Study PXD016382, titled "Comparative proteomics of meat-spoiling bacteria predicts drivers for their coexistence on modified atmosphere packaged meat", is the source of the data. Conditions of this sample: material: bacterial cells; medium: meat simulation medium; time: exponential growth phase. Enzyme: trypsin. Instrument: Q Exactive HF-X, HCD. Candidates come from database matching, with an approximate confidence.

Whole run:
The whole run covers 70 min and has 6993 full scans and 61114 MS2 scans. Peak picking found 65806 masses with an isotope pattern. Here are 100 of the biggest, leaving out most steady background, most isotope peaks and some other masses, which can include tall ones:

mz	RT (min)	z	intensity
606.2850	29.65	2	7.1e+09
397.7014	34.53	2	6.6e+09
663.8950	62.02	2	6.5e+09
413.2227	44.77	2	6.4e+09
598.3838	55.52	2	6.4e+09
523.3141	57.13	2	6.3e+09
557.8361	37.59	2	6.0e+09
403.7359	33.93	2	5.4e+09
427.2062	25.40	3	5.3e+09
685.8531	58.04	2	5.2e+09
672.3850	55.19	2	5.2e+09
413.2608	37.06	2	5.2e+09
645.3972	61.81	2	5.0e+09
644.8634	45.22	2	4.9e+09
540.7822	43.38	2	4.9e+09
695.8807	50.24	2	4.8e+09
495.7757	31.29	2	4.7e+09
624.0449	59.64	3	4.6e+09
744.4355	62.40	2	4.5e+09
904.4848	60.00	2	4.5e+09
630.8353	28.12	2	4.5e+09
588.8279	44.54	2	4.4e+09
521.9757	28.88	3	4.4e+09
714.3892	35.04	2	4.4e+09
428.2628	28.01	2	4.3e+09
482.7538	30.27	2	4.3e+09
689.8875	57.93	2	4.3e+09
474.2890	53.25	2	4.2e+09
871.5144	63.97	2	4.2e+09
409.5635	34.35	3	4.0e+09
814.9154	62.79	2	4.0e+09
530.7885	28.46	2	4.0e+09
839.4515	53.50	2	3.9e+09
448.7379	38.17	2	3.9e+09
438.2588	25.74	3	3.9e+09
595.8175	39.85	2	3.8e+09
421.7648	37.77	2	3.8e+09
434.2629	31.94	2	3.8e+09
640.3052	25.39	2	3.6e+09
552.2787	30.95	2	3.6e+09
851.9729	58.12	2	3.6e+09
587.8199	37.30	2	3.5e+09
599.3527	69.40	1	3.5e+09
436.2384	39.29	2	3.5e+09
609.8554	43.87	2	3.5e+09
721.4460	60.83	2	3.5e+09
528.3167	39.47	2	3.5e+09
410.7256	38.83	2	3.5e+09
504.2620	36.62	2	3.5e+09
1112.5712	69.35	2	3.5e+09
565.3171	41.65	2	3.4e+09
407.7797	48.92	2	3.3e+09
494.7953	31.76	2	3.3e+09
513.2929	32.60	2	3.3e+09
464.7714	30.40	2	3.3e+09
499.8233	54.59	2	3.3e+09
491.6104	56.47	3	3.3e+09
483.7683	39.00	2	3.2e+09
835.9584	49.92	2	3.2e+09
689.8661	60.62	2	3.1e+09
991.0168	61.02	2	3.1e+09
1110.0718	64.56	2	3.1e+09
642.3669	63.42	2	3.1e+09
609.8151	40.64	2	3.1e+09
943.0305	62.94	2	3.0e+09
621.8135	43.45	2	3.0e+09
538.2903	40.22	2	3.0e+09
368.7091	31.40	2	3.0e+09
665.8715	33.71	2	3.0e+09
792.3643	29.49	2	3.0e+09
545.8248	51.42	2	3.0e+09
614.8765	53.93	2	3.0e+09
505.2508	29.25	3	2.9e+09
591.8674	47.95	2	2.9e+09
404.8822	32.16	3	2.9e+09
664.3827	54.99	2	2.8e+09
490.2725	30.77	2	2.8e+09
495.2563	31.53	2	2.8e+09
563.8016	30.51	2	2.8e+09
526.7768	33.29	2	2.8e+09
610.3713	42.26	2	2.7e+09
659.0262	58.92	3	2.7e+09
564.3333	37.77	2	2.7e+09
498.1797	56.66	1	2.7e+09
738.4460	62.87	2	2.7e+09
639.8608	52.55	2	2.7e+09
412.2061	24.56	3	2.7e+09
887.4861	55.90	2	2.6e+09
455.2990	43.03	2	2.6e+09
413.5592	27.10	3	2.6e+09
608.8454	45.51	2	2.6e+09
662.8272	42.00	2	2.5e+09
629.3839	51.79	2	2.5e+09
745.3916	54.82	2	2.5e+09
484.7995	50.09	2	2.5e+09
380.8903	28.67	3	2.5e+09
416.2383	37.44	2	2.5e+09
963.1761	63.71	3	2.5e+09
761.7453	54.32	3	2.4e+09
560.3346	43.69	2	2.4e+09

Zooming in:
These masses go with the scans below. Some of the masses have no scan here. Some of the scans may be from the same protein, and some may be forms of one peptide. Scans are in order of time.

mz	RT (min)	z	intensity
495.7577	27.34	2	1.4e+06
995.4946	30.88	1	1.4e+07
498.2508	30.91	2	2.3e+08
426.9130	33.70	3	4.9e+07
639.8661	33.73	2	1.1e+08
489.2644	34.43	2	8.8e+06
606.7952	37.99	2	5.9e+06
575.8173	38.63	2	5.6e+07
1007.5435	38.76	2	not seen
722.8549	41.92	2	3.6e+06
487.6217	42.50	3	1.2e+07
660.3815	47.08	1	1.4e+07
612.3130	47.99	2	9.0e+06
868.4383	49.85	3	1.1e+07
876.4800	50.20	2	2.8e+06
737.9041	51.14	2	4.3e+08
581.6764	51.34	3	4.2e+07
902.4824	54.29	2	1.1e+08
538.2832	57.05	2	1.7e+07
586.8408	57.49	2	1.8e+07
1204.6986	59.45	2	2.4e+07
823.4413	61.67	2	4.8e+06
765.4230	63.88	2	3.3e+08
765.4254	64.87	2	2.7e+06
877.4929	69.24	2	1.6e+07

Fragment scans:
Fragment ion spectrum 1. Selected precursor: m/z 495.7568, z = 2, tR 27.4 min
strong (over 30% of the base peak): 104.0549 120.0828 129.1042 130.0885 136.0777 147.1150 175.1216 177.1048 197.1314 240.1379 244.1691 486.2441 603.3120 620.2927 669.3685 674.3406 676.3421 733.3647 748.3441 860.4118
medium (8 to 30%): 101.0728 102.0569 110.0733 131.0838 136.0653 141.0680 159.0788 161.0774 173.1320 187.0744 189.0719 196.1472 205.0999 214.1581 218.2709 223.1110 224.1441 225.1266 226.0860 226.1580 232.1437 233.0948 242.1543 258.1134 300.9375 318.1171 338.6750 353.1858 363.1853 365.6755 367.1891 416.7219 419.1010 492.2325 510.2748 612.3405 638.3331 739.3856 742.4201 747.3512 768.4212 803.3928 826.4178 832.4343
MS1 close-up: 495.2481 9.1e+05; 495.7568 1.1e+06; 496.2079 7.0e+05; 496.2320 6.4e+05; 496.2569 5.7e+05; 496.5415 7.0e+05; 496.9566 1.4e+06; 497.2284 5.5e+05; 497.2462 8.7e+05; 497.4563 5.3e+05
Annotation: 147.1150 [y1]; 676.3421 [y6]; 338.6750 [y6²⁺]; 733.3647 [y7]; 367.1891 [y7²⁺]; 832.4343 [y8]; 416.7219 [y8²⁺]; 159.0788 [b2]; 129.1042 [y1-H2O]; 130.0885 [y1-NH3]; 612.3405 [y6-CH4SO]; 669.3685 [y7-CH4SO]; 141.0680 [b2-H2O]; 240.1379 [b3-H2O]; 131.0838 [a2]; 102.0569 [imm E]; 104.0549 [imm M]
Candidate sequences:
1. GTVGPEM(ox)GVK [90%]

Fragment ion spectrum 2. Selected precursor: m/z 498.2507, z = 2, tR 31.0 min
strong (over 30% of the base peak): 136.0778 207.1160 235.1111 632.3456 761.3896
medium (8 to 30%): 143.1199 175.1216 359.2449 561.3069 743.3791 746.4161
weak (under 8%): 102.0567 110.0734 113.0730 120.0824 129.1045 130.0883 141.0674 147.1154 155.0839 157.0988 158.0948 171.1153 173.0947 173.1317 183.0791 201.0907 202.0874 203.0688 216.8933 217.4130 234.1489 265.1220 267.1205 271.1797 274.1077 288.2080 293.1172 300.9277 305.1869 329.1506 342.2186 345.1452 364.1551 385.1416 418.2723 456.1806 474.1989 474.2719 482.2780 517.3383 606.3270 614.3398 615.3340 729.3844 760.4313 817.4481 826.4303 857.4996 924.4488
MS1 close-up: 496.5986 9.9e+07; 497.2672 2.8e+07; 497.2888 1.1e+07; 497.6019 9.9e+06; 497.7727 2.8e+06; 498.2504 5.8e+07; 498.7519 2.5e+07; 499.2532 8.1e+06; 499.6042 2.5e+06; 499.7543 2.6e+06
Annotation: 175.1216 [y1]; 288.2080 [y2]; 359.2449 [y3]; 474.2719 [y4]; 561.3069 [y5]; 632.3456 [y6]; 761.3896 [y7]; 924.4488 [y8]; 235.1111 [b2]; 364.1551 [b3]; 158.0948 [y1-NH3]; 271.1797 [y2-NH3]; 342.2186 [y3-NH3]; 614.3398 [y6-H2O]; 743.3791 [y7-H2O]; 207.1160 [a2]; 173.0947 [EA-CO internal]; 183.0791 [EA-H2O internal]; 201.0907 [EA internal]; 203.0688 [SD internal]; 265.1220 [YE-CO internal]; 274.1077 [ASD internal]; 293.1172 [YE internal]; 345.1452 [ASDA internal]; 102.0567 [imm E]; 136.0778 [imm Y]
Candidate sequences:
1. AYEASDAIR [99%]

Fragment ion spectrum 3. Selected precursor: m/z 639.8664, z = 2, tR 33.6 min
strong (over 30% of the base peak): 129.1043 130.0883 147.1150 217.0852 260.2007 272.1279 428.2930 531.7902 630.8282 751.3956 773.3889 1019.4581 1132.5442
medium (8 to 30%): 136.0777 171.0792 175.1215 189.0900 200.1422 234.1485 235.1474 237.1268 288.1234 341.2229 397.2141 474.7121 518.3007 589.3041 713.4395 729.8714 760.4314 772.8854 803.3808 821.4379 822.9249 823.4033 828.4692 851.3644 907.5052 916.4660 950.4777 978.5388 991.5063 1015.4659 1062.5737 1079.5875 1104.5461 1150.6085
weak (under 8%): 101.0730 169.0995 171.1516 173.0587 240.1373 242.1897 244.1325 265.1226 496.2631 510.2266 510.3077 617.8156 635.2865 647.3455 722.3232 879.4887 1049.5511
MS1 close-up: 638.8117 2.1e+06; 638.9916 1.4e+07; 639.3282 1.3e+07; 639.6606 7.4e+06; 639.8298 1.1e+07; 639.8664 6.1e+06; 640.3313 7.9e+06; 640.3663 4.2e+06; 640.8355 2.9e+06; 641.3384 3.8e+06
Annotation: 147.1150 [y1]; 518.3007 [y5]; 647.3455 [y6]; 760.4314 [y7]; 907.5052 [y8]; 978.5388 [y9]; 1079.5875 [y10]; 200.1422 [b2]; 129.1043 [y1-H2O]; 130.0883 [y1-NH3]; 531.7902 [y10-NH3²⁺]; 101.0730 [imm Q]
Candidate sequences:
1. KATAFLEGSQVK [99%]

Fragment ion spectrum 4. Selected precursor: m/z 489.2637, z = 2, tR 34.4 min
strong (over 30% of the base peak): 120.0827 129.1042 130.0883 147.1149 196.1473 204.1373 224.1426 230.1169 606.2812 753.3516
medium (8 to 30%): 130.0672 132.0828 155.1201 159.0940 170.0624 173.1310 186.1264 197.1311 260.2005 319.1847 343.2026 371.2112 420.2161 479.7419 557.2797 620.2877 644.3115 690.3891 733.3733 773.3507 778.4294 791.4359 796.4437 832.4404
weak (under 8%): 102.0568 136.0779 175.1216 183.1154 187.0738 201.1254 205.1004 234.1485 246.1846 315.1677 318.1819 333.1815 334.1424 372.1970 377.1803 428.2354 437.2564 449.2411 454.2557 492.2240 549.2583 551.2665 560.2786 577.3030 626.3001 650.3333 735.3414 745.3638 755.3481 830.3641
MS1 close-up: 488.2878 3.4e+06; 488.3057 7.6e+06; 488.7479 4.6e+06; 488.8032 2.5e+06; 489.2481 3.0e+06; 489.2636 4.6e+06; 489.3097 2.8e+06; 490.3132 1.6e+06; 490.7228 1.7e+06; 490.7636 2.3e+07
Annotation: 147.1149 [y1]; 234.1485 [y2]; 449.2411 [y4]; 577.3030 [y5]; 690.3891 [y6]; 791.4359 [y7]; 129.1042 [y1-H2O]; 130.0883 [y1-NH3]; 560.2786 [y5-NH3]; 626.3001 [b5-NH3]; 159.0940 [imm W]
Candidate sequences:
1. WTLQNTSK [99%]

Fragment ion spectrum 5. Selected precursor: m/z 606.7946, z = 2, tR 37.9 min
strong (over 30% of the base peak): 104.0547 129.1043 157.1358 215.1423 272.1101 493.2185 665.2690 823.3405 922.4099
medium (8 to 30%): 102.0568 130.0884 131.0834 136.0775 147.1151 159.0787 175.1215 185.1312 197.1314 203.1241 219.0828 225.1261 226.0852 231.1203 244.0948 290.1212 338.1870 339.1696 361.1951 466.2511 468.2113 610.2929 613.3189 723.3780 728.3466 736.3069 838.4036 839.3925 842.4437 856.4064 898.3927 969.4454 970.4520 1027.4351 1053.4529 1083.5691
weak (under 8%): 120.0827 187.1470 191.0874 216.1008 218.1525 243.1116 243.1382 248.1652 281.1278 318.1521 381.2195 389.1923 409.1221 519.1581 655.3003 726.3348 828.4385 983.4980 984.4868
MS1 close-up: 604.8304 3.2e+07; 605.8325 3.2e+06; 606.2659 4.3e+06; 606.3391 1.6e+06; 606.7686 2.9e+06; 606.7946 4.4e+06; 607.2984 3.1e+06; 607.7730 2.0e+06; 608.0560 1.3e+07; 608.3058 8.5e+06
Annotation: 175.1215 [y1]; 338.1870 [y2]; 466.2511 [y3]; 613.3189 [y4]; 728.3466 [y5]; 856.4064 [y6]; 970.4520 [y7]; 243.1382 [b2]; 838.4036 [y6-H2O]; 225.1261 [b2-H2O]; 339.1696 [b3-H2O]; 468.2113 [b4-NH3]; 102.0568 [a1]; 215.1423 [a2]; 120.0827 [imm F]; 136.0775 [imm Y]
Candidate sequences:
1. ELNQDFQYR [99%]

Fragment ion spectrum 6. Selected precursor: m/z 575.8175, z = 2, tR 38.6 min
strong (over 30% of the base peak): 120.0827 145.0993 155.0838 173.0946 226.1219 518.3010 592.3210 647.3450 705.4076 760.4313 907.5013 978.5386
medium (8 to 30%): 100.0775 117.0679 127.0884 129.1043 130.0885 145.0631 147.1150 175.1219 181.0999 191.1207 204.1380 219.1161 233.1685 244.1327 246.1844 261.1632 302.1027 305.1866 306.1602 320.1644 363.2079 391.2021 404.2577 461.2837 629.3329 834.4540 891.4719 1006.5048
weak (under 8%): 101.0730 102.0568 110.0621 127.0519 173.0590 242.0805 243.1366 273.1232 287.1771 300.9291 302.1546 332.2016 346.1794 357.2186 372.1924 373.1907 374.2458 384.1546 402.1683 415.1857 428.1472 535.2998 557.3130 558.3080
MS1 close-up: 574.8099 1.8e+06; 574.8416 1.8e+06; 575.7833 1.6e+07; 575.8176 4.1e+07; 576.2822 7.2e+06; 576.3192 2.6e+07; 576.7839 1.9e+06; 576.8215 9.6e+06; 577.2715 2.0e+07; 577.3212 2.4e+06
Relative to scan 3, this peptide measures about 128.10 Da lighter. The peaks in common include that scan's y1, y5, y6, y7, y8 and y9.
Annotation: 147.1150 [y1]; 246.1844 [y2]; 374.2458 [y3]; 461.2837 [y4]; 518.3010 [y5]; 647.3450 [y6]; 760.4313 [y7]; 907.5013 [y8]; 978.5386 [y9]; 173.0946 [b2]; 244.1327 [b3]; 391.2021 [b4]; 129.1043 [y1-H2O]; 130.0885 [y1-NH3]; 357.2186 [y3-NH3]; 629.3329 [y6-H2O]; 155.0838 [b2-H2O]; 226.1219 [b3-H2O]; 373.1907 [b4-H2O]; 145.0993 [a2]; 363.2079 [a4]; 117.0679 [GS-CO internal]; 127.0519 [GS-H2O internal]; 145.0631 [GS internal]; 191.1207 [AF-CO internal]; 219.1161 [AF internal]; 233.1685 [FL-CO internal]; 243.1366 [LE internal]; 261.1632 [FL internal]; 273.1232 [GSQ internal]; 302.1546 [TAF-H2O internal]; 320.1644 [TAF internal]; 332.2016 [AFL internal]; 372.1924 [GSQV internal]; 402.1683 [EGSQ internal]; 101.0730 [imm Q]; 102.0568 [imm E]; 120.0827 [imm F]
Candidate sequences:
1. ATAFLEGSQVK [99%]

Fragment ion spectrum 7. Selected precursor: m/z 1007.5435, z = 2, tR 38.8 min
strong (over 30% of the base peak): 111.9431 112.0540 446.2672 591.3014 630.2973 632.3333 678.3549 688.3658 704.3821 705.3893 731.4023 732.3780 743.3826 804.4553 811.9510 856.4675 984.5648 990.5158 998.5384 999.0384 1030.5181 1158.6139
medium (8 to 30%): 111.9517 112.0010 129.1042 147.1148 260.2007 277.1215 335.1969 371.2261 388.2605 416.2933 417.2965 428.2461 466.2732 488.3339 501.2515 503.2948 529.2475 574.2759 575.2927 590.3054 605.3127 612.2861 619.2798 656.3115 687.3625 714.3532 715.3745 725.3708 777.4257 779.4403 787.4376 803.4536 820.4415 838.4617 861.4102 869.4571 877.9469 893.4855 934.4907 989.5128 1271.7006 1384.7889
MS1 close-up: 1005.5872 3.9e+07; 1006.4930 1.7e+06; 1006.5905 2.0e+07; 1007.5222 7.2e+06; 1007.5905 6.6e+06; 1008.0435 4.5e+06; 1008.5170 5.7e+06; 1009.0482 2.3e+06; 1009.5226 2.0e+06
Annotation: 147.1148 [y1]; 260.2007 [y2]; 388.2605 [y3]; 632.3333 [y5]; 1030.5181 [y9]; 1158.6139 [y10]; 1271.7006 [y11]; 1384.7889 [y12]; 811.9510 [y14²⁺]; 529.2475 [b4]; 630.2973 [b5]; 743.3826 [b6]; 856.4675 [b7]; 984.5648 [b8]; 877.9469 [b15²⁺]; 934.4907 [b16²⁺]; 129.1042 [y1-H2O]; 715.3745 [y6-H2O]; 612.2861 [b5-H2O]; 725.3708 [b6-H2O]; 838.4617 [b7-H2O]; 501.2515 [a4]; 998.5384 [precursor-H2O²⁺]; 999.0384 [precursor-H2O²⁺+i]
Candidate sequences:
1. YIDHTLLKPEATEDQIK [99%]

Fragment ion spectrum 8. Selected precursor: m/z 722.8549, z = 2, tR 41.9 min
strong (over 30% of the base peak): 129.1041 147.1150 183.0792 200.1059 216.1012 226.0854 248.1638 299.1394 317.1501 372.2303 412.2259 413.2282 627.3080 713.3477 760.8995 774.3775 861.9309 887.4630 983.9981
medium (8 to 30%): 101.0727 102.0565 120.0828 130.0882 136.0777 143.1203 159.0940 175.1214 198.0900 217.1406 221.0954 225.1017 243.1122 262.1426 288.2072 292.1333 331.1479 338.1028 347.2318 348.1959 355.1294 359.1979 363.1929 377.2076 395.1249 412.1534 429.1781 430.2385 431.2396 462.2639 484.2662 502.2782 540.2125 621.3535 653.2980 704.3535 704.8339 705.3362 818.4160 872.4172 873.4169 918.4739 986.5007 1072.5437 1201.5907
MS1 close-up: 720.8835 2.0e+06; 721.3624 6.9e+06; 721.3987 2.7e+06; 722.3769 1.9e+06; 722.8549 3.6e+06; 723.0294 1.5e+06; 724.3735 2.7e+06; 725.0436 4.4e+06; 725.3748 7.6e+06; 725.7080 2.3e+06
Annotation: 147.1150 [y1]; 248.1638 [y2]; 377.2076 [y3]; 627.3080 [y5]; 774.3775 [y6]; 887.4630 [y7]; 1072.5437 [y9]; 1201.5907 [y10]; 243.1122 [b2]; 429.1781 [b4]; 129.1041 [y1-H2O]; 130.0882 [y1-NH3]; 359.1979 [y3-H2O]; 225.1017 [b2-H2O]; 226.0854 [b2-NH3]; 355.1294 [b3-NH3]; 412.1534 [b4-NH3]; 540.2125 [b5-NH3]; 653.2980 [b6-NH3]; 101.0727 [a1]; 713.3477 [precursor-H2O²⁺]; 348.1959 [LFS internal]; 102.0565 [imm E]; 120.0828 [imm F]; 136.0777 [imm Y]
Candidate sequences:
1. QNEGQLFSYETK picked at isotope +1 [99%]

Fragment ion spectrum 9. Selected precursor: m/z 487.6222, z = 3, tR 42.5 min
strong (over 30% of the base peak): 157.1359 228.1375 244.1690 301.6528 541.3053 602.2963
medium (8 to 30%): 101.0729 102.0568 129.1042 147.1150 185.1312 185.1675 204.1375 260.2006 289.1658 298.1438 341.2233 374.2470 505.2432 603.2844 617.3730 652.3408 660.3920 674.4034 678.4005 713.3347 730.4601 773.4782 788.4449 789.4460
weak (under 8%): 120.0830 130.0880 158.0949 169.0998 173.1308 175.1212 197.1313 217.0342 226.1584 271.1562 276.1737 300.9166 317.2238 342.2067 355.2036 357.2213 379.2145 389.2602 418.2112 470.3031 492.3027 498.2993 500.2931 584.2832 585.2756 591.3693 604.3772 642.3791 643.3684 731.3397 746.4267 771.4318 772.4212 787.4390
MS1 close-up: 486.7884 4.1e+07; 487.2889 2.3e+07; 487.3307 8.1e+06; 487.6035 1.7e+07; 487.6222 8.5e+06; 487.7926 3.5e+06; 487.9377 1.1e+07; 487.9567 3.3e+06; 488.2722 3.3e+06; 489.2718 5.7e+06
Annotation: 147.1150 [y1]; 244.1690 [y2]; 541.3053 [y5]; 271.1562 [y5²⁺]; 379.2145 [b3]; 492.3027 [b4]; 591.3693 [b5]; 678.4005 [b6]; 129.1042 [y1-H2O]; 130.0880 [y1-NH3]; 226.1584 [y2-H2O]; 355.2036 [y3-H2O]; 652.3408 [y6-NH3]; 660.3920 [b6-H2O]; 773.4782 [b7-H2O]; 500.2931 [b9-NH3²⁺]; 101.0729 [a1]; 298.1438 [PAE internal]; 102.0568 [imm E]
Candidate sequences:
1. QLHLVSIQPAEPK picked at isotope +1 [98%]

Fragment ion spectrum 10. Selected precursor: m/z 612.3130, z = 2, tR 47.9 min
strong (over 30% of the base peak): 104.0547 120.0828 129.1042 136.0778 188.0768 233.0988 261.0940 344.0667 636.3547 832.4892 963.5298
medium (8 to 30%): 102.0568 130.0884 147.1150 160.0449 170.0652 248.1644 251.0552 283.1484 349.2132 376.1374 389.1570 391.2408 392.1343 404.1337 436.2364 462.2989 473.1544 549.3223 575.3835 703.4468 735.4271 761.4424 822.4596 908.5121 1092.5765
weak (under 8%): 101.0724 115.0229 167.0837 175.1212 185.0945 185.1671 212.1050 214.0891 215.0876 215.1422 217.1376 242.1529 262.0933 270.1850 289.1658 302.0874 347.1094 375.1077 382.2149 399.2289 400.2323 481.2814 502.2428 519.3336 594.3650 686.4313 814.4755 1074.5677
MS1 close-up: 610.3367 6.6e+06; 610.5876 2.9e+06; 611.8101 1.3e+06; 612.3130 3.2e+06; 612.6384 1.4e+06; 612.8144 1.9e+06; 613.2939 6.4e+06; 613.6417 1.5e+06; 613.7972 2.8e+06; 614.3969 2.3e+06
Annotation: 147.1150 [y1]; 248.1644 [y2]; 349.2132 [y3]; 462.2989 [y4]; 575.3835 [y5]; 703.4468 [y6]; 832.4892 [y7]; 963.5298 [y8]; 1092.5765 [y9]; 261.0940 [b2]; 392.1343 [b3]; 129.1042 [y1-H2O]; 130.0884 [y1-NH3]; 814.4755 [y7-H2O]; 1074.5677 [y9-H2O]; 233.0988 [a2]; 215.1422 [LT internal]; 242.1529 [QI internal]; 389.1570 [MEQ internal]; 502.2428 [MEQI internal]; 101.0724 [imm Q]; 102.0568 [imm E]; 104.0547 [imm M]
Candidate sequences:
1. MEMEQILTTK [99%]

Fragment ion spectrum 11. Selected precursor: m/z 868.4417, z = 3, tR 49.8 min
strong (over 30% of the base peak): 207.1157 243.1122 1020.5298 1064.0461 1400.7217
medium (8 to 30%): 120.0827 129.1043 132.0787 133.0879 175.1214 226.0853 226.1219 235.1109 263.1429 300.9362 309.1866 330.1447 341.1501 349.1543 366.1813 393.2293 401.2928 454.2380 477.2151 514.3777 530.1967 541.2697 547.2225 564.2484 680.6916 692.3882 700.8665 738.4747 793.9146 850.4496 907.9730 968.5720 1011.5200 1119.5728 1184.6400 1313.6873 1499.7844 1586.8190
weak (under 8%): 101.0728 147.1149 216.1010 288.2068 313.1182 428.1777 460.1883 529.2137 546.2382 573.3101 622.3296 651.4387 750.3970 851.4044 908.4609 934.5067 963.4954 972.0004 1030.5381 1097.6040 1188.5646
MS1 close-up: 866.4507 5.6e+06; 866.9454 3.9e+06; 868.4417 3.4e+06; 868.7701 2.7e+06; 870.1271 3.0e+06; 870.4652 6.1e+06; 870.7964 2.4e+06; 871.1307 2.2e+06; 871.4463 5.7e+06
Annotation: 175.1214 [y1]; 288.2068 [y2]; 401.2928 [y3]; 514.3777 [y4]; 651.4387 [y5]; 738.4747 [y6]; 968.5720 [y8]; 1097.6040 [y9]; 1184.6400 [y10]; 1313.6873 [y11]; 1400.7217 [y12]; 700.8665 [y12²⁺]; 1499.7844 [y13]; 750.3970 [y13²⁺]; 1586.8190 [y14]; 793.9146 [y14²⁺]; 850.4496 [y15²⁺]; 907.9730 [y16²⁺]; 972.0004 [y17²⁺]; 1020.5298 [y18²⁺]; 1064.0461 [y19²⁺]; 235.1109 [b2]; 349.1543 [b3]; 477.2151 [b4]; 564.2484 [b5]; 963.4954 [y17-NH3²⁺]; 1011.5200 [y18-H2O²⁺]; 1119.5728 [y20-NH3²⁺]; 460.1883 [b4-NH3]; 546.2382 [b5-H2O]; 547.2225 [b5-NH3]; 207.1157 [a2]; 216.1010 [QS internal]; 226.1219 [PQ internal]; 243.1122 [NQ internal]; 330.1447 [NQS internal]; 341.1501 [PQD internal]; 454.2380 [PQDL internal]; 541.2697 [PQDLS internal]; 101.0728 [imm Q]; 120.0827 [imm F]
Candidate sequences:
1. SFNQSPQDLSVSESETESHLLIR [90%]

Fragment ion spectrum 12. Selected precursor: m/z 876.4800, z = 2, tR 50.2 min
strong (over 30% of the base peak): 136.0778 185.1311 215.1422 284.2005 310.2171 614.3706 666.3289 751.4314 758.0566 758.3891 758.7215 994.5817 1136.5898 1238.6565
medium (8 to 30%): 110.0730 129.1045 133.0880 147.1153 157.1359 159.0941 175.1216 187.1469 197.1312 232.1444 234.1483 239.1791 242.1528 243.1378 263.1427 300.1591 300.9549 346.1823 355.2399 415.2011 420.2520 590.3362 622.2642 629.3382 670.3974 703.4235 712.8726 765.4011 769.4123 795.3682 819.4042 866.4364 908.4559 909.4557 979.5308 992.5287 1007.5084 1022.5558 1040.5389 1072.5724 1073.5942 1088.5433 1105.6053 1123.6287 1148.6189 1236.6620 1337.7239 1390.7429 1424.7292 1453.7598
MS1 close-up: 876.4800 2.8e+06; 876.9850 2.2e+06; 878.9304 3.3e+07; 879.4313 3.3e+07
Annotation: 147.1153 [y1]; 234.1483 [y2]; 420.2520 [y4]; 670.3974 [y6]; 994.5817 [y9]; 1123.6287 [y10]; 1238.6565 [y11]; 1424.7292 [y12]; 712.8726 [y12²⁺]; 769.4123 [y13²⁺]; 215.1422 [b2]; 629.3382 [b5]; 758.3891 [b6]; 129.1045 [y1-H2O]; 197.1312 [b2-H2O]; 310.2171 [b3-H2O]; 187.1469 [a2]; 415.2011 [LWD internal]; 110.0730 [imm H]; 159.0941 [imm W]
Candidate sequences:
1. LTLWDEPVQHISVSK [99%]

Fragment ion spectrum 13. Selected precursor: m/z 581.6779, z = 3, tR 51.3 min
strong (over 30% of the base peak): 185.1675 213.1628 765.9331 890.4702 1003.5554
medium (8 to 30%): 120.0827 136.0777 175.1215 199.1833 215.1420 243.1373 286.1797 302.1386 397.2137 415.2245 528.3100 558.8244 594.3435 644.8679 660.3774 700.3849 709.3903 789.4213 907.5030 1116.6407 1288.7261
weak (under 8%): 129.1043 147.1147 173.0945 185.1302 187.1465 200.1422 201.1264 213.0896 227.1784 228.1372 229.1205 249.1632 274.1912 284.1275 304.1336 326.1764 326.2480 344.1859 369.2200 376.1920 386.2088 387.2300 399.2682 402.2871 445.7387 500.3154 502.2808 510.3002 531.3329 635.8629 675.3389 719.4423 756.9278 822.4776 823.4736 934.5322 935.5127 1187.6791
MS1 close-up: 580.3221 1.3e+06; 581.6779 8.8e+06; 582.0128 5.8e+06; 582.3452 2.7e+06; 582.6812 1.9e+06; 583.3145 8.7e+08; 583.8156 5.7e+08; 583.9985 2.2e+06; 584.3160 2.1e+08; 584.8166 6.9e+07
Annotation: 175.1215 [y1]; 274.1912 [y2]; 402.2871 [y3]; 531.3329 [y4]; 660.3774 [y5]; 789.4213 [y6]; 890.4702 [y7]; 445.7387 [y7²⁺]; 1003.5554 [y8]; 502.2808 [y8²⁺]; 1116.6407 [y9]; 558.8244 [y9²⁺]; 1187.6791 [y10]; 594.3435 [y10²⁺]; 1288.7261 [y11]; 644.8679 [y11²⁺]; 709.3903 [y12²⁺]; 765.9331 [y13²⁺]; 822.4776 [y14²⁺]; 213.1628 [b2]; 326.2480 [b3]; 386.2088 [y6-H2O²⁺]; 635.8629 [y11-H2O²⁺]; 700.3849 [y12-H2O²⁺]; 756.9278 [y13-H2O²⁺]; 185.1675 [a2]; 173.0945 [TA internal]; 185.1302 [AL internal]; 187.1465 [LT-CO internal]; 199.1833 [II-CO internal]; 215.1420 [LT internal]; 227.1784 [II internal]; 243.1373 [IE internal]; 284.1275 [ETA-H2O internal]; 286.1797 [TAL internal]; 302.1386 [ETA internal]; 326.1764 [IET-H2O internal]; 344.1859 [IET internal]; 399.2682 [TALL internal]; 415.2245 [IETA internal]
Candidate sequences:
1. VIIETALLTEEEKVR [99%]

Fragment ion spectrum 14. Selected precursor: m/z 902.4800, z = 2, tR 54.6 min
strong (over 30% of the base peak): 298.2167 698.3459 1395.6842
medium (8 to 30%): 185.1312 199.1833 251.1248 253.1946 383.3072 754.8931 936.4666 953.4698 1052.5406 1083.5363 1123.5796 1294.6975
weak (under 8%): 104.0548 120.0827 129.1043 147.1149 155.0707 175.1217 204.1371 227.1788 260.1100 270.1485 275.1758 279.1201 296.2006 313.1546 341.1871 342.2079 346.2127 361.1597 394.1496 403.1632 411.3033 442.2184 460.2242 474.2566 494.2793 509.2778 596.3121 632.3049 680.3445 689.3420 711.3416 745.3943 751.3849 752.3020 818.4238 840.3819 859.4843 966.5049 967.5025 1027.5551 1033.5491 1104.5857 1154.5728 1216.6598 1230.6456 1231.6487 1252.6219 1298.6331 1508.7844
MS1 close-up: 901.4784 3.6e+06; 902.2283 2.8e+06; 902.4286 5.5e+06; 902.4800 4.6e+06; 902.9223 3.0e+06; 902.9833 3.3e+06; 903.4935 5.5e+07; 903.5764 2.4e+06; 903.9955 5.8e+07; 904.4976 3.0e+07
Annotation: 147.1149 [y1]; 474.2566 [y4]; 1027.5551 [y10]; 1231.6487 [y12]; 260.1100 [b2]; 361.1597 [b3]; 460.2242 [b4]; 129.1043 [y1-H2O]; 442.2184 [b4-H2O]; 120.0827 [imm F]
Candidate sequences:
1. VC(cam)TVIGFPLGANTPETK [90%]
Likely also present: MFDSAEAVIEDSYAAGK/2 at m/z 902.42, with 204.1371 [y2]; 275.1758 [y3]; 279.1201 [b2]; 346.2127 [y4]; 394.1496 [b3]; 509.2778 [y5]; 596.3121 [y6]; 711.3416 [y7]; 752.3020 [b7]; 840.3819 [y8]; 953.4698 [y9]; 1052.5406 [y10]; 1123.5796 [y11]; 1252.6219 [y12]

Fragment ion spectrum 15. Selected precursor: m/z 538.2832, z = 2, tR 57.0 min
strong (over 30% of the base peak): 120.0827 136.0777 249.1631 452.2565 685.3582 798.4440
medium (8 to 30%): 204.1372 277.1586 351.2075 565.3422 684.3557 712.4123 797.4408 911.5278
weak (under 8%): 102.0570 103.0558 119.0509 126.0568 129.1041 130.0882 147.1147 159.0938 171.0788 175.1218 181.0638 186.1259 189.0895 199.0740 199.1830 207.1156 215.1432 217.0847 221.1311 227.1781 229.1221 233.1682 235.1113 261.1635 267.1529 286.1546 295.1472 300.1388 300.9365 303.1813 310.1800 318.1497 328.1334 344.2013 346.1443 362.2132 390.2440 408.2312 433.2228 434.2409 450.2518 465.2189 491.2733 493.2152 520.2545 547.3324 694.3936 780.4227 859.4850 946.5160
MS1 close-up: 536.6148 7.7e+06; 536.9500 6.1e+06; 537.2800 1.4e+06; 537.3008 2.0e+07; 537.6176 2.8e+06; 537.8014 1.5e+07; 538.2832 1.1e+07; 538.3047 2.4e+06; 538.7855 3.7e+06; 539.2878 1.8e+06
Annotation: 147.1147 [y1]; 204.1372 [y2]; 351.2075 [y3]; 452.2565 [y4]; 565.3422 [y5]; 712.4123 [y6]; 859.4850 [y7]; 946.5160 [y8]; 217.0847 [b2]; 129.1041 [y1-H2O]; 130.0882 [y1-NH3]; 186.1259 [y2-H2O]; 434.2409 [y4-H2O]; 547.3324 [y5-H2O]; 199.0740 [b2-H2O]; 346.1443 [b3-H2O]; 493.2152 [b4-H2O]; 102.0570 [a1]; 189.0895 [a2]; 207.1156 [SF-CO internal]; 215.1432 [LT internal]; 233.1682 [FL-CO internal]; 235.1113 [SF internal]; 261.1635 [FL internal]; 267.1529 [FF-CO internal]; 295.1472 [FF internal]; 344.2013 [FLT-H2O internal]; 362.2132 [FLT internal]; 408.2312 [FFL internal]; 120.0827 [imm F]
Candidate sequences:
1. ESFFLTFGK [99%]
Likely also present: YLLFSFQR/2 at m/z 537.30, with 175.1218 [y1]; 277.1586 [b2]; 303.1813 [y2]; 390.2440 [b3]; 450.2518 [y3]; 684.3557 [y5]; 797.4408 [y6]

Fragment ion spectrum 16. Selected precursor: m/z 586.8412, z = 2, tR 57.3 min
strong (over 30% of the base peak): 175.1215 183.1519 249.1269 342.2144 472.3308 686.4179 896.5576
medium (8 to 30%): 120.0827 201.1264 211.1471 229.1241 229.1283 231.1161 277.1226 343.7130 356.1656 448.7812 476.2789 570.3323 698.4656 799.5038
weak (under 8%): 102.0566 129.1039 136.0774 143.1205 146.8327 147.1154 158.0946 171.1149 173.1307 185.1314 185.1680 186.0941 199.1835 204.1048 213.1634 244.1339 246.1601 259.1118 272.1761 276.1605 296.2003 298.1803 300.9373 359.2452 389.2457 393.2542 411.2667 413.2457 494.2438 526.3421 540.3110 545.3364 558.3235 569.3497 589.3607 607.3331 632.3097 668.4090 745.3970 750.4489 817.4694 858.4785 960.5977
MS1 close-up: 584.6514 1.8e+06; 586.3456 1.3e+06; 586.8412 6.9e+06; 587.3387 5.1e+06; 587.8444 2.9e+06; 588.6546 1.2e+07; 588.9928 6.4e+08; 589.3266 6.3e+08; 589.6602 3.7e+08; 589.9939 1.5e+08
Annotation: 147.1154 [y1]; 276.1605 [y2]; 389.2457 [y3]; 476.2789 [y4]; 589.3607 [y5]; 686.4179 [y6]; 343.7130 [y6²⁺]; 799.5038 [y7]; 896.5576 [y8]; 448.7812 [y8²⁺]; 277.1226 [b2]; 129.1039 [y1-H2O]; 668.4090 [y6-H2O]; 259.1118 [b2-H2O]; 356.1656 [b3-H2O]; 102.0566 [a1]; 249.1269 [a2]; 298.1803 [PLS internal]; 411.2667 [LPLS internal]; 540.3110 [PLSLE internal]; 120.0827 [imm F]
Candidate sequences:
1. EFPLPLSLEK [99%]

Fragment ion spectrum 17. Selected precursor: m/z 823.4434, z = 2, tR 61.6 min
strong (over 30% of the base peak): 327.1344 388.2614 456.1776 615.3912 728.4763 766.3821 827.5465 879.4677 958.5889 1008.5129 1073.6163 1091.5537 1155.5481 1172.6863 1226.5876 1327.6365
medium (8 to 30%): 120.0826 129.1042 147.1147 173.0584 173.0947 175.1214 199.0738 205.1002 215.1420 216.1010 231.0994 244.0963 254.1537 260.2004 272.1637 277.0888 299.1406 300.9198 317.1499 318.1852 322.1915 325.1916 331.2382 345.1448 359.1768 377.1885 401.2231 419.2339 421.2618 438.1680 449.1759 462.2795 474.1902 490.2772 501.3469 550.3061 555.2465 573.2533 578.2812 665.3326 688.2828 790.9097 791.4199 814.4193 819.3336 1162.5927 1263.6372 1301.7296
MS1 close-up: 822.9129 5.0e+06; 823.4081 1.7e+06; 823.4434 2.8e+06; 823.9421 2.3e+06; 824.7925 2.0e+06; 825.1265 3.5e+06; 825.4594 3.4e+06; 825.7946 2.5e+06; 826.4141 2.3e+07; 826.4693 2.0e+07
Annotation: 147.1147 [y1]; 260.2004 [y2]; 331.2382 [y3]; 388.2614 [y4]; 501.3469 [y5]; 615.3912 [y6]; 728.4763 [y7]; 827.5465 [y8]; 958.5889 [y9]; 1073.6163 [y10]; 1172.6863 [y11]; 1301.7296 [y12]; 173.0584 [b2]; 244.0963 [b3]; 345.1448 [b4]; 474.1902 [b5]; 573.2533 [b6]; 688.2828 [b7]; 819.3336 [b8]; 129.1042 [y1-H2O]; 327.1344 [b4-H2O]; 456.1776 [b5-H2O]; 555.2465 [b6-H2O]; 216.1010 [a3]; 317.1499 [a4]; 173.0947 [AT internal]; 231.0994 [TE internal]
Candidate sequences:
1. N(deam)GATEVDMVINIGALK [99%]

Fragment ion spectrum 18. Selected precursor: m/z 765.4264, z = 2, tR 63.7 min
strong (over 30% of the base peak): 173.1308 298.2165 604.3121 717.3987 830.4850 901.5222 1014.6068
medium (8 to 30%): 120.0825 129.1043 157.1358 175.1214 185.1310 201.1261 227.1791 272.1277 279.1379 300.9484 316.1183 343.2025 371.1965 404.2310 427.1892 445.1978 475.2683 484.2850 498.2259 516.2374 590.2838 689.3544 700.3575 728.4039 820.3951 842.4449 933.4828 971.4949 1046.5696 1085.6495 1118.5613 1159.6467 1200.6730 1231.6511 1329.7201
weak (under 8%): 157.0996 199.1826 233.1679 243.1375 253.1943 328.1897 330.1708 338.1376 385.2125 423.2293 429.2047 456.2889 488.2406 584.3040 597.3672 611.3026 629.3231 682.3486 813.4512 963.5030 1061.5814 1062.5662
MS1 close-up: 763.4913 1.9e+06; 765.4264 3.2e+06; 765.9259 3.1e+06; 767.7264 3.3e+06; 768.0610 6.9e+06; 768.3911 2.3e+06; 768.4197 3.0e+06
Annotation: 175.1214 [y1]; 404.2310 [y4]; 475.2683 [y5]; 604.3121 [y6]; 717.3987 [y7]; 830.4850 [y8]; 901.5222 [y9]; 1014.6068 [y10]; 1085.6495 [y11]; 1200.6730 [y12]; 1329.7201 [y13]; 201.1261 [b2]; 330.1708 [b3]; 445.1978 [b4]; 516.2374 [b5]; 629.3231 [b6]; 700.3575 [b7]; 813.4512 [b8]; 427.1892 [b4-H2O]; 498.2259 [b5-H2O]; 682.3486 [b7-H2O]; 173.1308 [a2]; 488.2406 [a5]; 157.1358 [AI-CO internal]; 185.1310 [AI internal]; 199.1826 [LI-CO internal]; 227.1791 [LI internal]; 243.1375 [LE internal]; 298.2165 [IAL internal]; 316.1183 [EDA internal]; 429.2047 [LEDA internal]
Candidate sequences:
1. SLEDAIALIEAGATR [99%]
Likely also present: GVDVILLMVNAEEK/2 at m/z 765.43, with 157.0996 [b2]; 272.1277 [b3]; 371.1965 [b4]; 484.2850 [b5]; 590.2838 [y5]; 597.3672 [b6]; 689.3544 [y6]; 820.3951 [y7]; 933.4828 [y8]; 1046.5696 [y9]

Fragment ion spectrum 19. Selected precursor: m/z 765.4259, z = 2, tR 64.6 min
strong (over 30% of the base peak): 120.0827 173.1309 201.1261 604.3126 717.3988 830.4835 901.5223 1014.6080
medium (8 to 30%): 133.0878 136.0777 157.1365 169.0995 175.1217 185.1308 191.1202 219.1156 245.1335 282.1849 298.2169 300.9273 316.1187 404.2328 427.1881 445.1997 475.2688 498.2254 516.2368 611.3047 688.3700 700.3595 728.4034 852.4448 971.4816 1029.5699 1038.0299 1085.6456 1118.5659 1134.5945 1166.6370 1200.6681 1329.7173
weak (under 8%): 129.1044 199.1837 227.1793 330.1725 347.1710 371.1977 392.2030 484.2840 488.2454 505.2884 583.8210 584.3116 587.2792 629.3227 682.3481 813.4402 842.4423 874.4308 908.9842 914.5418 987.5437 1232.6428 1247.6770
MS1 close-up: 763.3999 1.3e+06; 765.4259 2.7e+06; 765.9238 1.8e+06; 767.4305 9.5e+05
Same precursor as scan 18. The peaks in common include scan 18's y6, y7, y8, y9, y10, y11, y12 and y13.
Annotation: 175.1217 [y1]; 404.2328 [y4]; 475.2688 [y5]; 604.3126 [y6]; 717.3988 [y7]; 830.4835 [y8]; 901.5223 [y9]; 1014.6080 [y10]; 1085.6456 [y11]; 1200.6681 [y12]; 1329.7173 [y13]; 201.1261 [b2]; 330.1725 [b3]; 445.1997 [b4]; 516.2368 [b5]; 629.3227 [b6]; 700.3595 [b7]; 813.4402 [b8]; 427.1881 [b4-H2O]; 498.2254 [b5-H2O]; 682.3481 [b7-H2O]; 173.1309 [a2]; 488.2454 [a5]; 157.1365 [AI-CO internal]; 185.1308 [AI internal]; 199.1837 [LI-CO internal]; 227.1793 [LI internal]; 298.2169 [IAL internal]; 316.1187 [EDA internal]; 371.1977 [DAIA internal]
Candidate sequences:
1. SLEDAIALIEAGATR [99%]

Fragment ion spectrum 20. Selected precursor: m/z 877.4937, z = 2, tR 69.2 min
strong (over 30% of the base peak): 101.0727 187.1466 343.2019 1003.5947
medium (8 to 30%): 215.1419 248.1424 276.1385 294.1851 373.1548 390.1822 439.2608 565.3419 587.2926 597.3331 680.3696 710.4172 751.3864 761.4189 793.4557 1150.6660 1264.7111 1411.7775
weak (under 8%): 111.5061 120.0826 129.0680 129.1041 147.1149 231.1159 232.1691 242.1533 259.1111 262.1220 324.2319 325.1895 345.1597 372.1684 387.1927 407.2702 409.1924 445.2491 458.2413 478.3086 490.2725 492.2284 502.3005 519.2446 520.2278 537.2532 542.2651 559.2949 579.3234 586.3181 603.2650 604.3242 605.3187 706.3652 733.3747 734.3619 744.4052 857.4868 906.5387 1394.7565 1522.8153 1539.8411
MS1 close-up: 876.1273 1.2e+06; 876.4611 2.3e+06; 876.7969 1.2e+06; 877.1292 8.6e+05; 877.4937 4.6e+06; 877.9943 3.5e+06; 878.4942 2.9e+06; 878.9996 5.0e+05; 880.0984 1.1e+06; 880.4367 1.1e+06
Annotation: 147.1149 [y1]; 294.1851 [y2]; 407.2702 [y3]; 478.3086 [y4]; 565.3419 [y5]; 680.3696 [y6]; 793.4557 [y7]; 906.5387 [y8]; 1003.5947 [y9]; 502.3005 [y9²⁺]; 1150.6660 [y10]; 1264.7111 [y11]; 1411.7775 [y12]; 1539.8411 [y13]; 215.1419 [b2]; 343.2019 [b3]; 490.2725 [b4]; 751.3864 [b6]; 129.1041 [y1-H2O]; 1394.7565 [y12-NH3]; 1522.8153 [y13-NH3]; 761.4189 [y13-H2O²⁺]; 325.1895 [b3-H2O]; 587.2926 [b5-NH3]; 733.3747 [b6-H2O]; 734.3619 [b6-NH3]; 187.1466 [a2]; 242.1533 [LQ internal]; 248.1424 [QF-CO internal]; 262.1220 [FN internal]; 276.1385 [QF internal]; 324.2319 [PIL internal]; 387.1927 [LDSA internal]; 390.1822 [QFN internal]; 409.1924 [FNF internal]; 439.2608 [PILD internal]; 537.2532 [QFNF internal]; 597.3331 [PILDSA internal]; 101.0727 [imm Q]; 120.0826 [imm F]
Candidate sequences:
1. TLQFNFPILDSAIFK [99%]

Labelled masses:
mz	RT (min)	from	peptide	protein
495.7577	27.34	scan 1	GTVGPEM(ox)GVK	deoC
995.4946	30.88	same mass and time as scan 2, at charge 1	AYEASDAIR	deoC
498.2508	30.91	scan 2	AYEASDAIR	deoC
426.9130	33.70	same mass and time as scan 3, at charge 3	KATAFLEGSQVK	deoC
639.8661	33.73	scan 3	KATAFLEGSQVK	deoC
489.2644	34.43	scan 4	WTLQNTSK	Uncharacterized protein (A0A7Z8D048)
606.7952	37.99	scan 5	ELNQDFQYR	Uncharacterized protein (A0A7Z8D048)
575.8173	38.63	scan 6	ATAFLEGSQVK	deoC
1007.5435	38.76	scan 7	YIDHTLLKPEATEDQIK	deoC
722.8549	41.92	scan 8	QNEGQLFSYETK picked at isotope +1	Uncharacterized protein (A0A7Z8D048)
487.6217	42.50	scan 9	QLHLVSIQPAEPK picked at isotope +1	Uncharacterized protein (A0A7Z8D048)
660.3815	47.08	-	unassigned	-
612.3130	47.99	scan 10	MEMEQILTTK	Uncharacterized protein (A0A7Z8D048)
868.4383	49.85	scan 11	SFNQSPQDLSVSESETESHLLIR	Uncharacterized protein (A0A7Z8D048)
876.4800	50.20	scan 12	LTLWDEPVQHISVSK	Uncharacterized protein (A0A7Z8D048)
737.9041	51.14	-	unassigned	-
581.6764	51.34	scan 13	VIIETALLTEEEKVR	deoC
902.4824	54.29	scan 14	VC(cam)TVIGFPLGANTPETK	deoC
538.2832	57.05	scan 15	ESFFLTFGK	Uncharacterized protein (A0A7Z8D048)
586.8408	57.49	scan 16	EFPLPLSLEK	Uncharacterized protein (A0A7Z8D048)
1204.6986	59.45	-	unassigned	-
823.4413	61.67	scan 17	N(deam)GATEVDMVINIGALK	deoC
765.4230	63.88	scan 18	SLEDAIALIEAGATR	deoC
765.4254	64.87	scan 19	SLEDAIALIEAGATR	deoC
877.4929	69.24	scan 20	TLQFNFPILDSAIFK	Uncharacterized protein (A0A7Z8D048)

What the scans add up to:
- Scans 1, 2, 3, 6, 7, 13, 14, 17, 18 and 19: 9 peptides of Deoxyribose-phosphate aldolase (deoC, A0A5F0MBS3). These scans cover residues 8-24, 47-100, 126-140, 174-183 and 190-204 of its 223 residues.
- Scans 4, 5, 8, 9, 10, 11, 12, 15, 16 and 20: 10 peptides of Uncharacterized protein (CKN69_04145, A0A7Z8D048). These scans cover residues 1-10, 79-93, 117-131, 153-160, 194-202, 206-218, 228-237, 240-251, 254-262 and 278-300 of its 347 residues.